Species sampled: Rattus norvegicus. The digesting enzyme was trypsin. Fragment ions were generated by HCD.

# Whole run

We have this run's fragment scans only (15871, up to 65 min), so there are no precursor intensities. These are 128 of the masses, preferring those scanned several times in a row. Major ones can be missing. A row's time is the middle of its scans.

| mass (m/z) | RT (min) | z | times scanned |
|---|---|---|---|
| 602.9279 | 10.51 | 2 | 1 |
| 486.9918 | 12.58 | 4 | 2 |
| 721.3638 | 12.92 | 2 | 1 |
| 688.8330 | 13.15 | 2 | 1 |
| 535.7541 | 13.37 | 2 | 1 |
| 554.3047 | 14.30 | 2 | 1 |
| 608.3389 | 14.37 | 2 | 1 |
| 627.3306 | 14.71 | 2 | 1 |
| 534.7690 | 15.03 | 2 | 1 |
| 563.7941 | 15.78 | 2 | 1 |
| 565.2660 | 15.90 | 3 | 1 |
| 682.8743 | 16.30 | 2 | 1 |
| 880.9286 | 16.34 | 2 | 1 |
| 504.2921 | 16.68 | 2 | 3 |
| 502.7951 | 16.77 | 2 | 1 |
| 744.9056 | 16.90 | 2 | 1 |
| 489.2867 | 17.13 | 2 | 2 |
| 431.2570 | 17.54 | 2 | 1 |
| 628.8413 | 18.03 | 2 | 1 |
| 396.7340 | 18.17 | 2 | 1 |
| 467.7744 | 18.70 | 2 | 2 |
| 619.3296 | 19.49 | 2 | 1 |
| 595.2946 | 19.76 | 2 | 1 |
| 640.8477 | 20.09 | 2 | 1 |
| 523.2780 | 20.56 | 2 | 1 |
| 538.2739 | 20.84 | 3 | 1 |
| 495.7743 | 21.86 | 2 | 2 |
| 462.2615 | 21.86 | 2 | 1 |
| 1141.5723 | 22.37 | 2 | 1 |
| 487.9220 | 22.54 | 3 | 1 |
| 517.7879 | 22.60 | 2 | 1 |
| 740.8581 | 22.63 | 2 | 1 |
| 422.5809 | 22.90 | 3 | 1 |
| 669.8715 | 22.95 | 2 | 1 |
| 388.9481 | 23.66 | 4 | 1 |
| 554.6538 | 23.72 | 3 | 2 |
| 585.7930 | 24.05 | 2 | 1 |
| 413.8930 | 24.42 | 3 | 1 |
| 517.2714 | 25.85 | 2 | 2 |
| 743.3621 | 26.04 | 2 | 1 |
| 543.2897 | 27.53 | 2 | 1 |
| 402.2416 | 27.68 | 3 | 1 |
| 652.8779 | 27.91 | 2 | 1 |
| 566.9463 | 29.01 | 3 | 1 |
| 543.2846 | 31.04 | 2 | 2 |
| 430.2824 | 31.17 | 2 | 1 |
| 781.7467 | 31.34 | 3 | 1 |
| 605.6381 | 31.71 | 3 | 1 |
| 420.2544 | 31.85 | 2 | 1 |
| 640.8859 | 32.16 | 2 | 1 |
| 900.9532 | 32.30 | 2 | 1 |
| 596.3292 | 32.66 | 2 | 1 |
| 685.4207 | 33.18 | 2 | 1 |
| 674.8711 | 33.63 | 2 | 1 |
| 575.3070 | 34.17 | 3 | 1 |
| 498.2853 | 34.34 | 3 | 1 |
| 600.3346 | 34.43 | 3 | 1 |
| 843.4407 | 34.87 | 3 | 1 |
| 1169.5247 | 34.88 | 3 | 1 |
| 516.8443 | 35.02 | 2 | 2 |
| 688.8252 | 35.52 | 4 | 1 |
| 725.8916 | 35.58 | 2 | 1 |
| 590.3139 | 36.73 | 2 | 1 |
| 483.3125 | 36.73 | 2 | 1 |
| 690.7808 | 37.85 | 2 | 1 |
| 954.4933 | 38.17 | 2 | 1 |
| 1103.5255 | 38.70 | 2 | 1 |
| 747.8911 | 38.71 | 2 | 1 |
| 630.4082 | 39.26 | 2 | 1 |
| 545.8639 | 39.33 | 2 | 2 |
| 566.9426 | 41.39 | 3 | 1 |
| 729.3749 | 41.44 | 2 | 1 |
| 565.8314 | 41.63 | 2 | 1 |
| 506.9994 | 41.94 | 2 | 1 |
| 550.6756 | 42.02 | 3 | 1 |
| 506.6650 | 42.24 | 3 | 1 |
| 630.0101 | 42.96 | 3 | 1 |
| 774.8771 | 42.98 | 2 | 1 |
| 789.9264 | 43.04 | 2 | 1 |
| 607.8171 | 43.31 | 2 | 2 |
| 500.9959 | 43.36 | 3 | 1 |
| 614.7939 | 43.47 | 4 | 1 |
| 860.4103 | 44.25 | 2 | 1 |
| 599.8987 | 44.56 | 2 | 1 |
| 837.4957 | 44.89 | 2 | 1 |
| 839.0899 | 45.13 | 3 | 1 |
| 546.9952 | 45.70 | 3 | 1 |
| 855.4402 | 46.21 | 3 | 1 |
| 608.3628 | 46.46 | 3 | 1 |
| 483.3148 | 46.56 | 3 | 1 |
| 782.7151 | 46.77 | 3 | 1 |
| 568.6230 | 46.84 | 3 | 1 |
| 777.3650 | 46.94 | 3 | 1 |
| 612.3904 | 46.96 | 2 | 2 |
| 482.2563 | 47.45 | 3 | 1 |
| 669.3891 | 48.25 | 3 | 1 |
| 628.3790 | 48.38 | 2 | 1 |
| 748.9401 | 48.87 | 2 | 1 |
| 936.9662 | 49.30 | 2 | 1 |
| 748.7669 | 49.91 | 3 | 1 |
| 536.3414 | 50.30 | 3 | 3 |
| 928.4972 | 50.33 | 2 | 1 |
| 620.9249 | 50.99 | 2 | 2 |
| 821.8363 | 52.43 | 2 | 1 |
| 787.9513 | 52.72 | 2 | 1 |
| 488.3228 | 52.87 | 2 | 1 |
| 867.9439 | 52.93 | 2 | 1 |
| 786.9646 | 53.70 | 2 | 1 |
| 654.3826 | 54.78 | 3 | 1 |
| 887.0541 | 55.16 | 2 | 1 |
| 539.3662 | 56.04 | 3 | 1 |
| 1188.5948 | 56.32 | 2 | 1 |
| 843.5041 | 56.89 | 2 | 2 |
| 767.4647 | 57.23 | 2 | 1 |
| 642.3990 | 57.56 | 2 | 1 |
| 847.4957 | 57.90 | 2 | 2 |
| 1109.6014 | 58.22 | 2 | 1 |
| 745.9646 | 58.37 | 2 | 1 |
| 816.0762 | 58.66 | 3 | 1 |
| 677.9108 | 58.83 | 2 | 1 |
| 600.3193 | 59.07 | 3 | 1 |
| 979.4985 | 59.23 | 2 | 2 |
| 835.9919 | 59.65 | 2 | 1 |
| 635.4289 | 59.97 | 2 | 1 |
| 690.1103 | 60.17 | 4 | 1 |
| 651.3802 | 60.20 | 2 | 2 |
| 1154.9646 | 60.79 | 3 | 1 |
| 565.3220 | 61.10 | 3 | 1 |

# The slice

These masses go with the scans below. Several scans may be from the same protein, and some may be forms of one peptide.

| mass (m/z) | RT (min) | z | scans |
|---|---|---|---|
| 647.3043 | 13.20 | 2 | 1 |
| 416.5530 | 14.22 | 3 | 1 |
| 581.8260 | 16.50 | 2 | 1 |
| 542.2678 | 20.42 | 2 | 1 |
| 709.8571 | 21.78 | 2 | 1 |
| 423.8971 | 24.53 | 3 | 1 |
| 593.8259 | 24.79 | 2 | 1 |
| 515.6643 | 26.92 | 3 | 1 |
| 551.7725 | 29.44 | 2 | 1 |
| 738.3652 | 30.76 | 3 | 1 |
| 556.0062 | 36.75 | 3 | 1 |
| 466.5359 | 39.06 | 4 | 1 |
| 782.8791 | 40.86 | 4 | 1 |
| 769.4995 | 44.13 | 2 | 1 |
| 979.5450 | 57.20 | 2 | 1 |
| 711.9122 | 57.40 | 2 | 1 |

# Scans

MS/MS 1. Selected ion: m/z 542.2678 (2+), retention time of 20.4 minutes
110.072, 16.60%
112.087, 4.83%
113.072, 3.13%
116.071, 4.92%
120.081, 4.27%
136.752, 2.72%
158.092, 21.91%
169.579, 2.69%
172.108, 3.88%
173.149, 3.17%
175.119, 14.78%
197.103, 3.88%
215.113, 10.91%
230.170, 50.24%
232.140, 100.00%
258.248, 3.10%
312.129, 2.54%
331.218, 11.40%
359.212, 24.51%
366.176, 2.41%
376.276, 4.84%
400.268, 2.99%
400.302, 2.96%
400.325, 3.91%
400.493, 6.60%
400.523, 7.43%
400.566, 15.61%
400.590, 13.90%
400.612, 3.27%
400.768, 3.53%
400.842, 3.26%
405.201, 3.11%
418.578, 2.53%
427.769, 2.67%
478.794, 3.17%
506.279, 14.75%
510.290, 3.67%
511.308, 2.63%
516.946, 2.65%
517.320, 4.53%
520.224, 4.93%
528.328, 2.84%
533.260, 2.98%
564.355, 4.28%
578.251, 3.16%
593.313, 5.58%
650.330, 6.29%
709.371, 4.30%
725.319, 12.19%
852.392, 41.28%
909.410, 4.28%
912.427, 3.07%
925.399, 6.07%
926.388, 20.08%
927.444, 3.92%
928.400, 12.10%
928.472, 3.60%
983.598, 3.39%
Call: (+229.16)-EFSGSDGR
Certainty: firm
Fragment matches:
- 112.087: immonium R-NH3
- 120.081: immonium F
- 158.092: y1-NH3
- 175.119: y1
- 215.113: y2-NH3
- 230.170: whole tag
- 232.140: y2
- 331.218: a1
- 359.212: b1
- 506.279: b2
- 533.260: prec-H2O++
- 578.251: y6
- 593.313: b3
- 650.330: b4
- 725.319: y7
- 852.392: b6
- 909.410: b7

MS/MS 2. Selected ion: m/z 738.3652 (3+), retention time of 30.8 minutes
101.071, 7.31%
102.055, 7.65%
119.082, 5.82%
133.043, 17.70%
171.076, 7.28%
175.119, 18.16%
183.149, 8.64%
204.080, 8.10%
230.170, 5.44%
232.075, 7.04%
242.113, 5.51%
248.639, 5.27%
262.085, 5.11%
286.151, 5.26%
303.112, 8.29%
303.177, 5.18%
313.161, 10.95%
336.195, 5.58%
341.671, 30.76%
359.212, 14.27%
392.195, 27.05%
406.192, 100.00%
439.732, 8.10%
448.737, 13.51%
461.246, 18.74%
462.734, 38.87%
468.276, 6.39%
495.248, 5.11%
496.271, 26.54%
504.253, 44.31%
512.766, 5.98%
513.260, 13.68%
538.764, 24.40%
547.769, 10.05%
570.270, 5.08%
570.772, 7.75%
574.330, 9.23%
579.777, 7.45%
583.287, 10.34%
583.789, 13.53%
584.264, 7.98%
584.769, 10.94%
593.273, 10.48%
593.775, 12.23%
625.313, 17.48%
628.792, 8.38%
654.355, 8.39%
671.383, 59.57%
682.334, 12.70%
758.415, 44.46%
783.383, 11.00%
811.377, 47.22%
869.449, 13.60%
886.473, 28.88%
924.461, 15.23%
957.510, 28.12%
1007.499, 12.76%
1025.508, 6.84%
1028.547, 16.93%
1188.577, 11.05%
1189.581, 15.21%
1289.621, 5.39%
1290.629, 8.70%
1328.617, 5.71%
Call: (+229.16)-EHEGELTC(+57.02)AAQSPLGTQR
Certainty: firm
Fragment matches:
- 101.071: immonium Q
- 102.055: immonium E
- 133.043: immonium C(cam)
- 175.119: y1
- 204.080: internal-C(+57.02)A-CO
- 230.170: whole tag
- 232.075: internal-C(+57.02)A
- 248.639: b2++
- 262.085: internal-TC(+57.02)
- 286.151: y2-NH3
- 303.112: internal-C(+57.02)AA
- 303.177: y2
- 313.161: b3++
- 336.195: y6++
- 341.671: b4++
- 359.212: b1
- 406.192: b5++
- 461.246: y4
- 462.734: b6++
- 468.276: a2
- 496.271: b2
- 504.253: b7-H2O++
- 513.260: b7++
- 574.330: y5
- 584.264: b8-H2O++
- 584.769: b8-H2O++ 13C
- 593.273: b8++
- 593.775: b8++ 13C
- 625.313: b3
- 628.792: b9++
- 654.355: y6-NH3
- 671.383: y6
- 682.334: b4
- 758.415: y7
- 783.383: a5
- 811.377: b5
- 869.449: y8-NH3
- 886.473: y8
- 924.461: b6
- 957.510: y9
- 1007.499: b7-H2O
- 1025.508: b7
- 1028.547: y10
- 1188.577: y11
- 1189.581: y11 13C
- 1289.621: y12

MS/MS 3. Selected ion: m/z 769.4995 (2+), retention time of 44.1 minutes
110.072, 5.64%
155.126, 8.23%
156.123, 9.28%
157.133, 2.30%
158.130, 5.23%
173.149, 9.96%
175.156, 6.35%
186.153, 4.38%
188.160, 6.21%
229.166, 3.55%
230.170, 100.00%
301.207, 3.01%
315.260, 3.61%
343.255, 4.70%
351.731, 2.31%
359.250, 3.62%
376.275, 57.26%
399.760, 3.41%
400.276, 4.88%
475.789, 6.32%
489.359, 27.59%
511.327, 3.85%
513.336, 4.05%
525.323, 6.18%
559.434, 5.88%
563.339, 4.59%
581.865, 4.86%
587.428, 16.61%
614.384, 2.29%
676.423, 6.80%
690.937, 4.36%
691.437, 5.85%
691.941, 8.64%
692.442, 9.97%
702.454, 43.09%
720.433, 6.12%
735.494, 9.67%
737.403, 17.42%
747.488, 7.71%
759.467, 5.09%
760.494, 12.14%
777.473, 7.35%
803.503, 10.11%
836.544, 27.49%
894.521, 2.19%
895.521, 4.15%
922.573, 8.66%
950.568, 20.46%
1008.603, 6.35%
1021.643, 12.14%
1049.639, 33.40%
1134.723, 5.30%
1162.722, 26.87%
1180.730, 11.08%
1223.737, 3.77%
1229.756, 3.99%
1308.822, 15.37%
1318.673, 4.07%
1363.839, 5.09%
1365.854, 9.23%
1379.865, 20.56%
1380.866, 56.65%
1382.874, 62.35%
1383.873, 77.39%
Call: (+229.16)-K(+229.16)DTFVLK(+229.16)
Certainty: firm
Fragment matches:
- 230.170: whole tag
- 359.250: y1-NH3
- 376.275: y1
- 475.789: b4++
- 489.359: y2
- 525.323: b5++
- 559.434: a1
- 581.865: b6++
- 587.428: b1
- 702.454: b2
- 735.494: y4
- 760.494: prec-H2O++
- 803.503: b3
- 836.544: y5
- 922.573: a4
- 950.568: b4
- 1021.643: a5
- 1049.639: b5
- 1134.723: a6
- 1162.722: b6

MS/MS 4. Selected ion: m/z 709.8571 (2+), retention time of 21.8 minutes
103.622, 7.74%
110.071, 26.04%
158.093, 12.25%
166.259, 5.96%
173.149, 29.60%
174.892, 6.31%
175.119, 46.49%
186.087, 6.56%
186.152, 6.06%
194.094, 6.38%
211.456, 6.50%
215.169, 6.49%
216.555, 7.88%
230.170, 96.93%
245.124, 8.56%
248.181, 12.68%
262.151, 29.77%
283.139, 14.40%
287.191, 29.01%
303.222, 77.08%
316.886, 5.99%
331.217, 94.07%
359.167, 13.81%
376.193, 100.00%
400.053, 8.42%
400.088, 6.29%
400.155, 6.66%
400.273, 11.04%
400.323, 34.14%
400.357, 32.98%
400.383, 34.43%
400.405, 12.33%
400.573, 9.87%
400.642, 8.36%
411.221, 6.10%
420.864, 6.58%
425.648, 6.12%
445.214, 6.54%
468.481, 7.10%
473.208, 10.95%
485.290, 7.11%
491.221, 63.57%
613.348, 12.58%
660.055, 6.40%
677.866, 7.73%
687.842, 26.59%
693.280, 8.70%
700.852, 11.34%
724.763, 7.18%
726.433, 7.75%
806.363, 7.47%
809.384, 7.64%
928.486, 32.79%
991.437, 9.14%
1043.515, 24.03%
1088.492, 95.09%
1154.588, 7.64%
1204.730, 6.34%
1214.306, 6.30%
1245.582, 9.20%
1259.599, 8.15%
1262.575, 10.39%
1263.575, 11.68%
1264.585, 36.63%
Call: (+229.16)-TPGQLSDN(+0.98)NSR
Certainty: firm
Fragment matches:
- 158.093: y1-NH3
- 175.119: y1
- 186.087: internal-GQ
- 230.170: whole tag
- 245.124: y2-NH3
- 262.151: y2
- 283.139: internal-PGQ
- 303.222: a1
- 331.217: b1
- 359.167: y3-NH3
- 376.193: y3
- 400.273: a2
- 473.208: y4-H2O
- 485.290: b3
- 491.221: y4
- 613.348: b4
- 693.280: y6
- 700.852: prec-H2O++
- 726.433: b5
- 806.363: y7
- 928.486: b7
- 991.437: y9
- 1043.515: b8
- 1088.492: y10

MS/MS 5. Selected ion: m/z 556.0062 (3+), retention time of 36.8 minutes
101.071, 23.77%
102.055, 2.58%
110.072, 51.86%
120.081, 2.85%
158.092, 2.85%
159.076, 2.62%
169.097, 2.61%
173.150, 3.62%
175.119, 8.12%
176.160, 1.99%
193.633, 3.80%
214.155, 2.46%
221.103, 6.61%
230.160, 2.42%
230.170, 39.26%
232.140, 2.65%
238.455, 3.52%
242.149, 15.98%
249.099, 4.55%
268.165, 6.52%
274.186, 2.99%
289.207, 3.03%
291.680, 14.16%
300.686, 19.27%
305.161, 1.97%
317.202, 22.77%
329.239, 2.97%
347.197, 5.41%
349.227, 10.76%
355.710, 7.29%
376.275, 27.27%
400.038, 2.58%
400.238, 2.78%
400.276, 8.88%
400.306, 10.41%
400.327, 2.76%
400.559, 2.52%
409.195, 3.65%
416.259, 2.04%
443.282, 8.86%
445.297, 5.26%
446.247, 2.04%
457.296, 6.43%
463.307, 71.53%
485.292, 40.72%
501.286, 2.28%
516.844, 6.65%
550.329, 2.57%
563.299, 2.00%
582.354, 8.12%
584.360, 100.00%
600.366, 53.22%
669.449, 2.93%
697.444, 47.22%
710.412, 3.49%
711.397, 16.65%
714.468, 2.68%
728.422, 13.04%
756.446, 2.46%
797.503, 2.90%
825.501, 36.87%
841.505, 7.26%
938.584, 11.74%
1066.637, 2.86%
Call: (+229.16)-SPAVLQLQHSK(+229.16)
Certainty: firm
Fragment matches:
- 101.071: immonium Q
- 110.072: immonium H
- 169.097: internal-PA
- 214.155: internal-LQ-CO
- 230.170: whole tag
- 242.149: internal-LQ
- 268.165: internal-PAV
- 289.207: a1
- 291.680: y3-H2O++
- 300.686: y3++
- 317.202: b1
- 355.710: y4-H2O++
- 376.275: y1
- 445.297: y2-H2O
- 457.296: a3
- 463.307: y2
- 485.292: b3
- 550.329: prec-NH3+++
- 582.354: y3-H2O
- 584.360: b4
- 600.366: y3
- 669.449: a5
- 697.444: b5
- 710.412: y4-H2O
- 711.397: y4-NH3
- 728.422: y4
- 797.503: a6
- 825.501: b6
- 841.505: y5
- 938.584: b7
- 1066.637: b8

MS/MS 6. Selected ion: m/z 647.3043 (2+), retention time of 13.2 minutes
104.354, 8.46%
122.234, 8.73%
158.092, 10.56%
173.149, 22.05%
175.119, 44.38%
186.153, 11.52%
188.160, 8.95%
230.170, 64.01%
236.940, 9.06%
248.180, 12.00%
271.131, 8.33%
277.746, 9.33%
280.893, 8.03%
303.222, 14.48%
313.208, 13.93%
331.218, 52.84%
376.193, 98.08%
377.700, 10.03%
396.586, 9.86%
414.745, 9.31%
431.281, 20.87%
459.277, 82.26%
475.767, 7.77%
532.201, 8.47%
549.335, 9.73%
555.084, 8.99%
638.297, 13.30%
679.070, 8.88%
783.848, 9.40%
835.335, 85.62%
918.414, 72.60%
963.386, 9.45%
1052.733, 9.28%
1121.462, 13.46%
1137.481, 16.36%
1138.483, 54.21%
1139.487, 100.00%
Call: (+229.16)-TQPSC(+57.02)DSNR
Certainty: tentative
Fragment matches:
- 158.092: y1-NH3
- 175.119: y1
- 230.170: whole tag
- 303.222: a1
- 331.218: b1
- 376.193: y3
- 431.281: a2
- 459.277: b2
- 638.297: prec-H2O++
- 835.335: y7
- 918.414: b6
- 963.386: y8

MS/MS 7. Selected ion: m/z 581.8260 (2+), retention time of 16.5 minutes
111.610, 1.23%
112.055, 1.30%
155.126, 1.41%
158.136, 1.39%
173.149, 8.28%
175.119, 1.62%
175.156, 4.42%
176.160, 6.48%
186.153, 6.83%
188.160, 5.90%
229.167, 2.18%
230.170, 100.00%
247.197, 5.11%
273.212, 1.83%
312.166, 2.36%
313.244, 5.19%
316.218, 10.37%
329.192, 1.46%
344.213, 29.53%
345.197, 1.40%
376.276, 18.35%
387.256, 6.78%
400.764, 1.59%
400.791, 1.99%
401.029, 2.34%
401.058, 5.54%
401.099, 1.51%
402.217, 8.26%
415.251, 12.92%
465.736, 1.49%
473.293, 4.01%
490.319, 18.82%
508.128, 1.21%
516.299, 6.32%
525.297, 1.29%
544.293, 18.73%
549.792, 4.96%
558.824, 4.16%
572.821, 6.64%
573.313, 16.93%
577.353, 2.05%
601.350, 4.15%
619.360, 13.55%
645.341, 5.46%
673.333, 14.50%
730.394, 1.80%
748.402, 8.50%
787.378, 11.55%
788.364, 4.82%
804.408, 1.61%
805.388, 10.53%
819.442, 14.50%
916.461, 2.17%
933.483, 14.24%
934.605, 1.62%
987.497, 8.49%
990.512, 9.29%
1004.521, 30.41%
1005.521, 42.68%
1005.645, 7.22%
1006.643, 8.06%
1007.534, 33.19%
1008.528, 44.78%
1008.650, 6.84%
Call: (+229.16)-NAEGDAK(+229.16)
Certainty: tentative
Fragment matches:
- 230.170: whole tag
- 316.218: a1
- 344.213: b1
- 376.276: y1
- 387.256: a2
- 415.251: b2
- 516.299: a3
- 544.293: b3
- 572.821: prec-H2O++
- 573.313: prec-NH3++
- 601.350: y4-H2O
- 619.360: y4
- 730.394: y5-H2O
- 748.402: y5
- 787.378: b6
- 819.442: y6

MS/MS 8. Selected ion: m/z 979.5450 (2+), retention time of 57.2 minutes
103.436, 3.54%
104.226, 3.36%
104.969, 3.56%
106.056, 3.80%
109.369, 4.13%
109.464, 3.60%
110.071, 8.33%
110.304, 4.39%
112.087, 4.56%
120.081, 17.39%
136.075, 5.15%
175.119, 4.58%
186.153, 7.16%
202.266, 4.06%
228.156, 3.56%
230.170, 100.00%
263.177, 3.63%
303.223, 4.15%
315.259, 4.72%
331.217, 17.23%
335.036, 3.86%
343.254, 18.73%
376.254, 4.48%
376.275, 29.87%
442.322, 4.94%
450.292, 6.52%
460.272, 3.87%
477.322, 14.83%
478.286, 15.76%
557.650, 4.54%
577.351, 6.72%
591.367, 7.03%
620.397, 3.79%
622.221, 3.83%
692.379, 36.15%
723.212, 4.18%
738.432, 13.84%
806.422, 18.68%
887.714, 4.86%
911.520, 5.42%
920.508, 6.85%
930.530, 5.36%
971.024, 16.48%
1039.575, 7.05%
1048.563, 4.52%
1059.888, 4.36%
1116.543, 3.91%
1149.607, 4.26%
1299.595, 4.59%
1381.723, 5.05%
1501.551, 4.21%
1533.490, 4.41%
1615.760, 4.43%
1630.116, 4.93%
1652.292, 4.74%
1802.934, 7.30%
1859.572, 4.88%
Call: (+229.16)-TFVDNIQ(+0.98)TAFNTK(+229.16)
Certainty: tentative
Competing matches: (+229.16)-TFVDNIQTAFNTK(+229.16) via the M+1 peak, tentative
Fragment matches (best match):
- 120.081: immonium F
- 230.170: whole tag
- 303.223: a1
- 331.217: b1
- 376.275: y1
- 450.292: a2
- 460.272: b2-H2O
- 477.322: y2
- 478.286: b2
- 577.351: b3
- 591.367: y3
- 692.379: b4
- 738.432: y4
- 806.422: b5
- 971.024: prec-NH3++
- 1039.575: y7
- 1048.563: b7
- 1149.607: b8
- 1381.723: y10

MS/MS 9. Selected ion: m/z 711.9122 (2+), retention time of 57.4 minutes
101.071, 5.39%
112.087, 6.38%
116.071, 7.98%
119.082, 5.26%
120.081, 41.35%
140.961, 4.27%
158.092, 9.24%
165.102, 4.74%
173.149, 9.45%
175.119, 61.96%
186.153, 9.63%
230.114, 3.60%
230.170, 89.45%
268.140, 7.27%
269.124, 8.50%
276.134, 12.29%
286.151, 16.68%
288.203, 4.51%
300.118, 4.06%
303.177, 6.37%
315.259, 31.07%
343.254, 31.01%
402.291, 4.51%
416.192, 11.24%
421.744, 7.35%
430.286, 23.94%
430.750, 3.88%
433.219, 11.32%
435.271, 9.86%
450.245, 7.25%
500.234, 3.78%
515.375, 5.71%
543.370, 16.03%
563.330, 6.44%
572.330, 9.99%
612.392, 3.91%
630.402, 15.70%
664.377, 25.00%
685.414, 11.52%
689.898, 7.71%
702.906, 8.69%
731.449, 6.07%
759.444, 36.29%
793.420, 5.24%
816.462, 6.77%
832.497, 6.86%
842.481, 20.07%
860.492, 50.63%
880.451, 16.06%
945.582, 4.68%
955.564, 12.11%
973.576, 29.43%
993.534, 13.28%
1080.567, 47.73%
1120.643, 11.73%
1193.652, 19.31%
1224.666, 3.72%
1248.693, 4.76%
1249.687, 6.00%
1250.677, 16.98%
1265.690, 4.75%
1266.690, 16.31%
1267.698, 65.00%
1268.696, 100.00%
Call: (+229.16)-LSLSETLFQR
Certainty: firm
Fragment matches:
- 101.071: immonium Q
- 112.087: immonium R-NH3
- 120.081: immonium F
- 158.092: y1-NH3
- 175.119: y1
- 230.170: whole tag
- 276.134: internal-FQ
- 286.151: y2-NH3
- 303.177: y2
- 315.259: a1
- 343.254: b1
- 402.291: a2
- 430.286: b2
- 433.219: y3-NH3
- 450.245: y3
- 515.375: a3
- 543.370: b3
- 563.330: y4
- 612.392: b4-H2O
- 630.402: b4
- 664.377: y5
- 702.906: prec-H2O++
- 731.449: a5
- 759.444: b5
- 793.420: y6
- 832.497: a6
- 842.481: b6-H2O
- 860.492: b6
- 880.451: y7
- 945.582: a7
- 955.564: b7-H2O
- 973.576: b7
- 993.534: y8
- 1080.567: y9
- 1120.643: b8
- 1248.693: b9
- 1249.687: b9 13C

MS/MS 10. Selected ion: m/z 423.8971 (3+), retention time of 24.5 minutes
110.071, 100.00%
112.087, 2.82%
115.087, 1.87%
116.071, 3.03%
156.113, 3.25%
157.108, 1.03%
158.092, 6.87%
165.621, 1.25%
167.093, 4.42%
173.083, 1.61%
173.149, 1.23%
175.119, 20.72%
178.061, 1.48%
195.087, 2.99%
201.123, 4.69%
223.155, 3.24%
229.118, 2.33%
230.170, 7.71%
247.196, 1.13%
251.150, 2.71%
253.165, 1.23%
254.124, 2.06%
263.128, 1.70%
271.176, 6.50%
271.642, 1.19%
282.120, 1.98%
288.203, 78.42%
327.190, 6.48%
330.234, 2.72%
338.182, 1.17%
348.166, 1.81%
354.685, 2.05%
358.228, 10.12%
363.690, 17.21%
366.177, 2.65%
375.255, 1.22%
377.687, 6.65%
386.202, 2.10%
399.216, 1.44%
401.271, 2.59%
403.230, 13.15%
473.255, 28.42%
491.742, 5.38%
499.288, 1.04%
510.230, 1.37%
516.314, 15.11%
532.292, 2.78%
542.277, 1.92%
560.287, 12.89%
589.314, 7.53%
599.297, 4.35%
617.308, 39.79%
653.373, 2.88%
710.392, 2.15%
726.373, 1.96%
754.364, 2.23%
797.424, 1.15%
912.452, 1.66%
Call: (+229.16)-QDSGHLDLR
Certainty: firm
Fragment matches:
- 110.071: immonium H
- 112.087: immonium R-NH3
- 157.108: y1-H2O
- 158.092: y1-NH3
- 167.093: internal-GH-CO
- 175.119: y1
- 195.087: internal-GH
- 201.123: internal-LD-CO
- 223.155: internal-HL-CO
- 229.118: internal-LD
- 230.170: whole tag
- 251.150: internal-HL
- 271.176: y2-NH3
- 282.120: internal-SGH
- 288.203: y2
- 327.190: y5++
- 330.234: a1
- 358.228: b1
- 366.177: internal-HLD
- 377.687: b5++
- 386.202: y3-NH3
- 399.216: y7++
- 403.230: y3
- 473.255: b2
- 491.742: b7++
- 499.288: y4-NH3
- 516.314: y4
- 532.292: a3
- 542.277: b3-H2O
- 560.287: b3
- 589.314: a4
- 599.297: b4-H2O
- 617.308: b4
- 653.373: y5
- 710.392: y6
- 726.373: a5
- 754.364: b5
- 797.424: y7
- 912.452: y8

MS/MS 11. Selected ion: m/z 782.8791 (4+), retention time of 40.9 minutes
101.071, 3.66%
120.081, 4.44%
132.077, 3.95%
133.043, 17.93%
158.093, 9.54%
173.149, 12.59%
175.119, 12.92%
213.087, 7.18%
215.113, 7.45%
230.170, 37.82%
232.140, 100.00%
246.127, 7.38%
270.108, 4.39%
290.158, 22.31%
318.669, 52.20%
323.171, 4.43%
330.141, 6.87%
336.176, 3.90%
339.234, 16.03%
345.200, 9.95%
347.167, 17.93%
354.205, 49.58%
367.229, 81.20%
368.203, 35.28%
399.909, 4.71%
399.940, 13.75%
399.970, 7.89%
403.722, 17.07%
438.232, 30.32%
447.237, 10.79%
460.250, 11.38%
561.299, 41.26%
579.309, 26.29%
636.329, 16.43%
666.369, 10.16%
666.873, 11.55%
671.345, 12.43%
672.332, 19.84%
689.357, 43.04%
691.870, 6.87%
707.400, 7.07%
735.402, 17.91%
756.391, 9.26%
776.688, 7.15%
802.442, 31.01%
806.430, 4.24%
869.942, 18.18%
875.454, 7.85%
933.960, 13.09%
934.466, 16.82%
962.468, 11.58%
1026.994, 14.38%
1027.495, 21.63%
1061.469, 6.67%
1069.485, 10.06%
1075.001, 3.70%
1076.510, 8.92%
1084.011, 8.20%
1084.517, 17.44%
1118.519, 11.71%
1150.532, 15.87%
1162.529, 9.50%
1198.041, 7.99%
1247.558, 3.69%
Call: (+229.16)-HPDGVASVSFREPEEADNC(+57.02)IQTLDGR
Certainty: firm
Fragment matches:
- 101.071: immonium Q
- 120.081: immonium F
- 133.043: immonium C(cam)
- 158.093: y1-NH3
- 175.119: y1
- 213.087: internal-PD
- 215.113: y2-NH3
- 230.170: whole tag
- 232.140: y2
- 270.108: internal-PDG
- 290.158: b3++
- 318.669: b4++
- 330.141: y3-NH3
- 336.176: y6-H2O++
- 339.234: a1
- 347.167: y3
- 367.229: b1
- 368.203: b5++
- 403.722: b6++
- 438.232: b7-H2O++
- 447.237: b7++
- 460.250: y4
- 561.299: y5
- 579.309: b3
- 636.329: b4
- 671.345: y6-H2O
- 672.332: y6-NH3
- 689.357: y6
- 691.870: b11++
- 707.400: a5
- 735.402: b5
- 756.391: b12++
- 802.442: y7
- 806.430: b6
- 875.454: b7-H2O
- 933.960: b15++
- 934.466: b15++ 13C
- 962.468: y8
- 1026.994: b17++
- 1027.495: b17++ 13C
- 1075.001: b18-H2O++
- 1076.510: y9
- 1084.011: b18++
- 1084.517: b18++ 13C
- 1118.519: y19++

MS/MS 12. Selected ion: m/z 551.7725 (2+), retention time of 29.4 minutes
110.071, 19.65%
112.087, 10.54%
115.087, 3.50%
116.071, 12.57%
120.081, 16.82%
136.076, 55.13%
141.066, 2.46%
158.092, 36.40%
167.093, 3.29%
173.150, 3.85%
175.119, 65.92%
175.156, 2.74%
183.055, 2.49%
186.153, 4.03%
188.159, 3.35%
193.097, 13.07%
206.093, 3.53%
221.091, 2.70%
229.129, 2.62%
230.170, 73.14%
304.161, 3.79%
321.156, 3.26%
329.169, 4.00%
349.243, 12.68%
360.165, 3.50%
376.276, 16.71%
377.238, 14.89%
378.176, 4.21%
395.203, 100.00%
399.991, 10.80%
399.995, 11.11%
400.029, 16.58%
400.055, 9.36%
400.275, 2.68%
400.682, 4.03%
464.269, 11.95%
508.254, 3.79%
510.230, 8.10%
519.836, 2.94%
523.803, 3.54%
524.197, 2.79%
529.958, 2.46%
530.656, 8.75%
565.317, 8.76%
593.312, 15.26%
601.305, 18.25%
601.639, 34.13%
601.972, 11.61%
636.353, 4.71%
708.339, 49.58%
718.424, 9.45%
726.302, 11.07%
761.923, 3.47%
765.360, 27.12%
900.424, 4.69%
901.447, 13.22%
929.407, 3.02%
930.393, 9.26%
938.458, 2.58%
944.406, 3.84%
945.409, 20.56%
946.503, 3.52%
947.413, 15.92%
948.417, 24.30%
Call: (+229.16)-FSEDGYR
Certainty: firm
Fragment matches:
- 112.087: immonium R-NH3
- 120.081: immonium F
- 136.076: immonium Y
- 158.092: y1-NH3
- 175.119: y1
- 193.097: internal-GY-CO
- 221.091: internal-GY
- 230.170: whole tag
- 321.156: y2-NH3
- 349.243: a1
- 377.238: b1
- 378.176: y3-NH3
- 395.203: y3
- 464.269: b2
- 510.230: y4
- 565.317: a3
- 593.312: b3
- 708.339: b4
- 726.302: y6
- 765.360: b5

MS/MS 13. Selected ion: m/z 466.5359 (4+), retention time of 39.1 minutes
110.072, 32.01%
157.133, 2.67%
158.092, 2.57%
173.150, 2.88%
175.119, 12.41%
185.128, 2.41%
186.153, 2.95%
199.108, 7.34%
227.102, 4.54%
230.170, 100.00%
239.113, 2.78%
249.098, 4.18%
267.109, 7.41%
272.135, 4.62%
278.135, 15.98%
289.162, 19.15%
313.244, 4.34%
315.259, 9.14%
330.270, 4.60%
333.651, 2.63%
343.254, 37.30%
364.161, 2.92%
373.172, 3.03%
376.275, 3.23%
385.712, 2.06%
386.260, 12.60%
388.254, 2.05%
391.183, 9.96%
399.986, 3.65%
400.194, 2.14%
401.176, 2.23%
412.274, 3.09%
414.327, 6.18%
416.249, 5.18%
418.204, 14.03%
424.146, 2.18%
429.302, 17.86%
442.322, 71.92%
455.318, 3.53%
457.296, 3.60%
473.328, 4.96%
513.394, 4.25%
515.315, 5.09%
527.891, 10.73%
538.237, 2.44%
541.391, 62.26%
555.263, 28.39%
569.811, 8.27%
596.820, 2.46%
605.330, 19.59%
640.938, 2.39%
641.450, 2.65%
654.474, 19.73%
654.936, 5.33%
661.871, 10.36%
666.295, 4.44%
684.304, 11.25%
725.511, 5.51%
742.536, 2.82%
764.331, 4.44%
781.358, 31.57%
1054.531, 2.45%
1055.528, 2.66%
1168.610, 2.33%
Call: (+229.16)-IVVLAK(+229.16)PEHENR
Certainty: firm
Fragment matches:
- 110.072: immonium H
- 157.133: internal-LA-CO
- 158.092: y1-NH3
- 175.119: y1
- 185.128: internal-LA
- 199.108: internal-PE-CO
- 227.102: internal-PE
- 230.170: whole tag
- 239.113: internal-EH-CO
- 249.098: internal-EH-H2O
- 267.109: internal-EH
- 272.135: y2-NH3
- 278.135: y4++
- 289.162: y2
- 315.259: a1
- 333.651: y5-H2O++
- 343.254: b1
- 364.161: internal-PEH
- 391.183: y6++
- 400.194: y3-H2O
- 401.176: y3-NH3
- 414.327: a2
- 418.204: y3
- 429.302: internal-AK(+229.16)
- 442.322: b2
- 455.318: internal-K(+229.16)P
- 513.394: a3
- 538.237: y4-NH3
- 541.391: b3
- 555.263: y4
- 569.811: y7++
- 596.820: y8-NH3++
- 605.330: y8++
- 641.450: internal-VLAK(+229.16)
- 654.474: b4
- 654.936: b8++
- 661.871: y9++
- 666.295: y5-H2O
- 684.304: y5
- 725.511: b5
- 764.331: y6-NH3
- 781.358: y6

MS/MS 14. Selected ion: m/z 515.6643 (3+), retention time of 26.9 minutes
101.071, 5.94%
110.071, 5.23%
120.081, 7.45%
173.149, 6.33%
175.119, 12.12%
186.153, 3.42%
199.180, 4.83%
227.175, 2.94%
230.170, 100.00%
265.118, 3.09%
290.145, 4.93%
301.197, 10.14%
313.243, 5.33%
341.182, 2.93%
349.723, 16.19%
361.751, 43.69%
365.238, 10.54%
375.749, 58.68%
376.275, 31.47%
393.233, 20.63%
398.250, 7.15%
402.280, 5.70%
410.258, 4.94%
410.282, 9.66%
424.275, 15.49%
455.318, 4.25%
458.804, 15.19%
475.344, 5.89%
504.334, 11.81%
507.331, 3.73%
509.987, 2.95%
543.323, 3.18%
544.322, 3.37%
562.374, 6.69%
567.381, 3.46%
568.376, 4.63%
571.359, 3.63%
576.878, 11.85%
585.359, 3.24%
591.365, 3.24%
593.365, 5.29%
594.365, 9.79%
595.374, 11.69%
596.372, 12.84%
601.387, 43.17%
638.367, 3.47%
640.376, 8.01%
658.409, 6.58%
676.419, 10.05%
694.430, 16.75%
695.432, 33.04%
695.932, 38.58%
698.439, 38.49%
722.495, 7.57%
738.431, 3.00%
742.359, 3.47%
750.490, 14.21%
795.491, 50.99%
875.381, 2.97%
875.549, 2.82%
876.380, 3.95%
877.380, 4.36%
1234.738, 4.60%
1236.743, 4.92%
Call: (+229.16)-YK(+229.16)PPPQK(+229.16)
Certainty: firm
Fragment matches:
- 101.071: immonium Q
- 230.170: whole tag
- 301.197: y3++
- 349.723: y4++
- 365.238: a1
- 375.749: b2++
- 376.275: y1
- 393.233: b1
- 398.250: y5++
- 424.275: b3++
- 455.318: internal-K(+229.16)P
- 504.334: y2
- 509.987: prec-NH3+++
- 576.878: y6++
- 585.359: b6++
- 601.387: y3
- 698.439: y4
- 722.495: a2
- 750.490: b2
- 795.491: y5

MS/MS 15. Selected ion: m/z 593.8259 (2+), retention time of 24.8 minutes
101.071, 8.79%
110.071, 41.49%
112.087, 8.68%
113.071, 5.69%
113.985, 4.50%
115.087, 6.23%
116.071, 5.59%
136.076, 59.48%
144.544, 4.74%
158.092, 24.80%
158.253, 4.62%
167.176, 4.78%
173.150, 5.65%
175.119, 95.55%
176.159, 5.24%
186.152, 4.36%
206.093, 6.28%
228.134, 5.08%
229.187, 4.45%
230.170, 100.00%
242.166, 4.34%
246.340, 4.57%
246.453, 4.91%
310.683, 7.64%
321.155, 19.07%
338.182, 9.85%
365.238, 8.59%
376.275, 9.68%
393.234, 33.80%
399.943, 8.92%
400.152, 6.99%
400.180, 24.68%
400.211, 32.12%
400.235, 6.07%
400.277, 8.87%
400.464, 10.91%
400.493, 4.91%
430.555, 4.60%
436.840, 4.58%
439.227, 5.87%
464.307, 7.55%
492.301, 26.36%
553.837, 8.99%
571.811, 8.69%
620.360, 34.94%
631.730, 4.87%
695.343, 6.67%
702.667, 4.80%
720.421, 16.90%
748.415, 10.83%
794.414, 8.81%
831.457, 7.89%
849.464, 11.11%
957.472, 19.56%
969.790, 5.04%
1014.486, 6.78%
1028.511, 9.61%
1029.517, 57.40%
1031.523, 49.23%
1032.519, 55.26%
Call: (+229.16)-YVQQTYR
Certainty: firm
Fragment matches:
- 101.071: immonium Q
- 112.087: immonium R-NH3
- 136.076: immonium Y
- 158.092: y1-NH3
- 175.119: y1
- 230.170: whole tag
- 321.155: y2-NH3
- 338.182: y2
- 365.238: a1
- 393.234: b1
- 439.227: y3
- 464.307: a2
- 492.301: b2
- 620.360: b3
- 695.343: y5
- 720.421: a4
- 748.415: b4
- 794.414: y6
- 831.457: b5-H2O
- 849.464: b5

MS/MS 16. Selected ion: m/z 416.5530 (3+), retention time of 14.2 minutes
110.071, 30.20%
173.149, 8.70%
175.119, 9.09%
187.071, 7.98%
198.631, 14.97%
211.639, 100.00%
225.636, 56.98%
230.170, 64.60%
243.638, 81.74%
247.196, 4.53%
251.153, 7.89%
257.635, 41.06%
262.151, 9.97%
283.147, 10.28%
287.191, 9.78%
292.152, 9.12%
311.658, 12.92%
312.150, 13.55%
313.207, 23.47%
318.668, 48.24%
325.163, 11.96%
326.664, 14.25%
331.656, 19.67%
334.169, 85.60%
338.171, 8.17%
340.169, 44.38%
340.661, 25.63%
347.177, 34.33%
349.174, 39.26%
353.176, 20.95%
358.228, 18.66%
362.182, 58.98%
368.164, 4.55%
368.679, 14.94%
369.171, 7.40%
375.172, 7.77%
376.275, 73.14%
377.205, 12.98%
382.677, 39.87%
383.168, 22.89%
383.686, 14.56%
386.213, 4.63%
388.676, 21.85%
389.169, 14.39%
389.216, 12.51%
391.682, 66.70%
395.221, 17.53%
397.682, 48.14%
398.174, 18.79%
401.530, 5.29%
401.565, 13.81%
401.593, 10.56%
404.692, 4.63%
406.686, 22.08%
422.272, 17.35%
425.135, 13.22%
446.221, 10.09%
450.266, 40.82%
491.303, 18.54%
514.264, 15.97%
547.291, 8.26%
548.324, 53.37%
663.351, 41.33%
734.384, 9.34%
Call: (+229.16)-M(+15.99)HADGDK(+229.16)
Certainty: firm
Fragment matches:
- 110.071: immonium H
- 230.170: whole tag
- 257.635: b2++
- 376.275: y1
- 377.205: b1
- 395.221: prec-CH4SO+++
- 450.266: b2-CH4SO
- 491.303: y2
- 514.264: b2
- 548.324: y3
- 663.351: y4
- 734.384: y5

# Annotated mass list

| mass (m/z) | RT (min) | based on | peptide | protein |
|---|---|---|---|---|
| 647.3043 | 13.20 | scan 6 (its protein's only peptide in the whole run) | (+229.16)-TQPSC(+57.02)DSNR (only a guess) | Wrn, if the peptide is right (rests on one peptide) |
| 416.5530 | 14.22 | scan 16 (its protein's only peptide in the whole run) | (+229.16)-M(+15.99)HADGDK(+229.16) | Zfand1 (rests on one peptide) |
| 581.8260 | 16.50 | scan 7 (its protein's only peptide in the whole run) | (+229.16)-NAEGDAK(+229.16) (only a guess) | Hmgn2, if the peptide is right (rests on one peptide) |
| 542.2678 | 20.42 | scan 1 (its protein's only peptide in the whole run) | (+229.16)-EFSGSDGR | Snw1 (rests on one peptide) |
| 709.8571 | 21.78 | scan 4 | (+229.16)-TPGQLSDN(+0.98)NSR | Vps26b |
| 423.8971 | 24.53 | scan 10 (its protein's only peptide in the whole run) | (+229.16)-QDSGHLDLR | Mettl3 (rests on one peptide) |
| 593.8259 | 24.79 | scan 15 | (+229.16)-YVQQTYR | Arhgdib |
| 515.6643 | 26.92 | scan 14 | (+229.16)-YK(+229.16)PPPQK(+229.16) | Arhgdib |
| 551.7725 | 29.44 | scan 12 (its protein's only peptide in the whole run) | (+229.16)-FSEDGYR | Fzd2 (rests on one peptide) |
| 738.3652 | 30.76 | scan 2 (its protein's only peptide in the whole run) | (+229.16)-EHEGELTC(+57.02)AAQSPLGTQR | Siglec10 (rests on one peptide) |
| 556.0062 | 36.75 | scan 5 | (+229.16)-SPAVLQLQHSK(+229.16) | Inpp5d |
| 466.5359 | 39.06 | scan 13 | (+229.16)-IVVLAK(+229.16)PEHENR | Inpp5d |
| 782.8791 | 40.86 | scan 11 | (+229.16)-HPDGVASVSFREPEEADNC(+57.02)IQTLDGR | Htatsf1 |
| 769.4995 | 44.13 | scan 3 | (+229.16)-K(+229.16)DTFVLK(+229.16) | Arhgdib |
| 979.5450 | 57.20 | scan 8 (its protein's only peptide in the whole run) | (+229.16)-TFVDNIQ(+0.98)TAFNTK(+229.16) (uncertain) | Ints1 (rests on one peptide) |
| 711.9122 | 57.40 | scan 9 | (+229.16)-LSLSETLFQR | Inpp5d |

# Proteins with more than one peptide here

- Scans 3, 14 and 15: 3 peptides of Rho GDP dissociation inhibitor beta (Arhgdib, A0A8I5ZXI2). These scans cover residues 66-72, 138-144 and 167-173 of its 243 residues.
- Scans 5, 9 and 13: 3 peptides of Phosphatidylinositol 3,4,5-trisphosphate 5-phosphatase 1 (Inpp5d, P97573). These scans cover residues 160-169, 492-503 and 1151-1161 of its 1190 residues.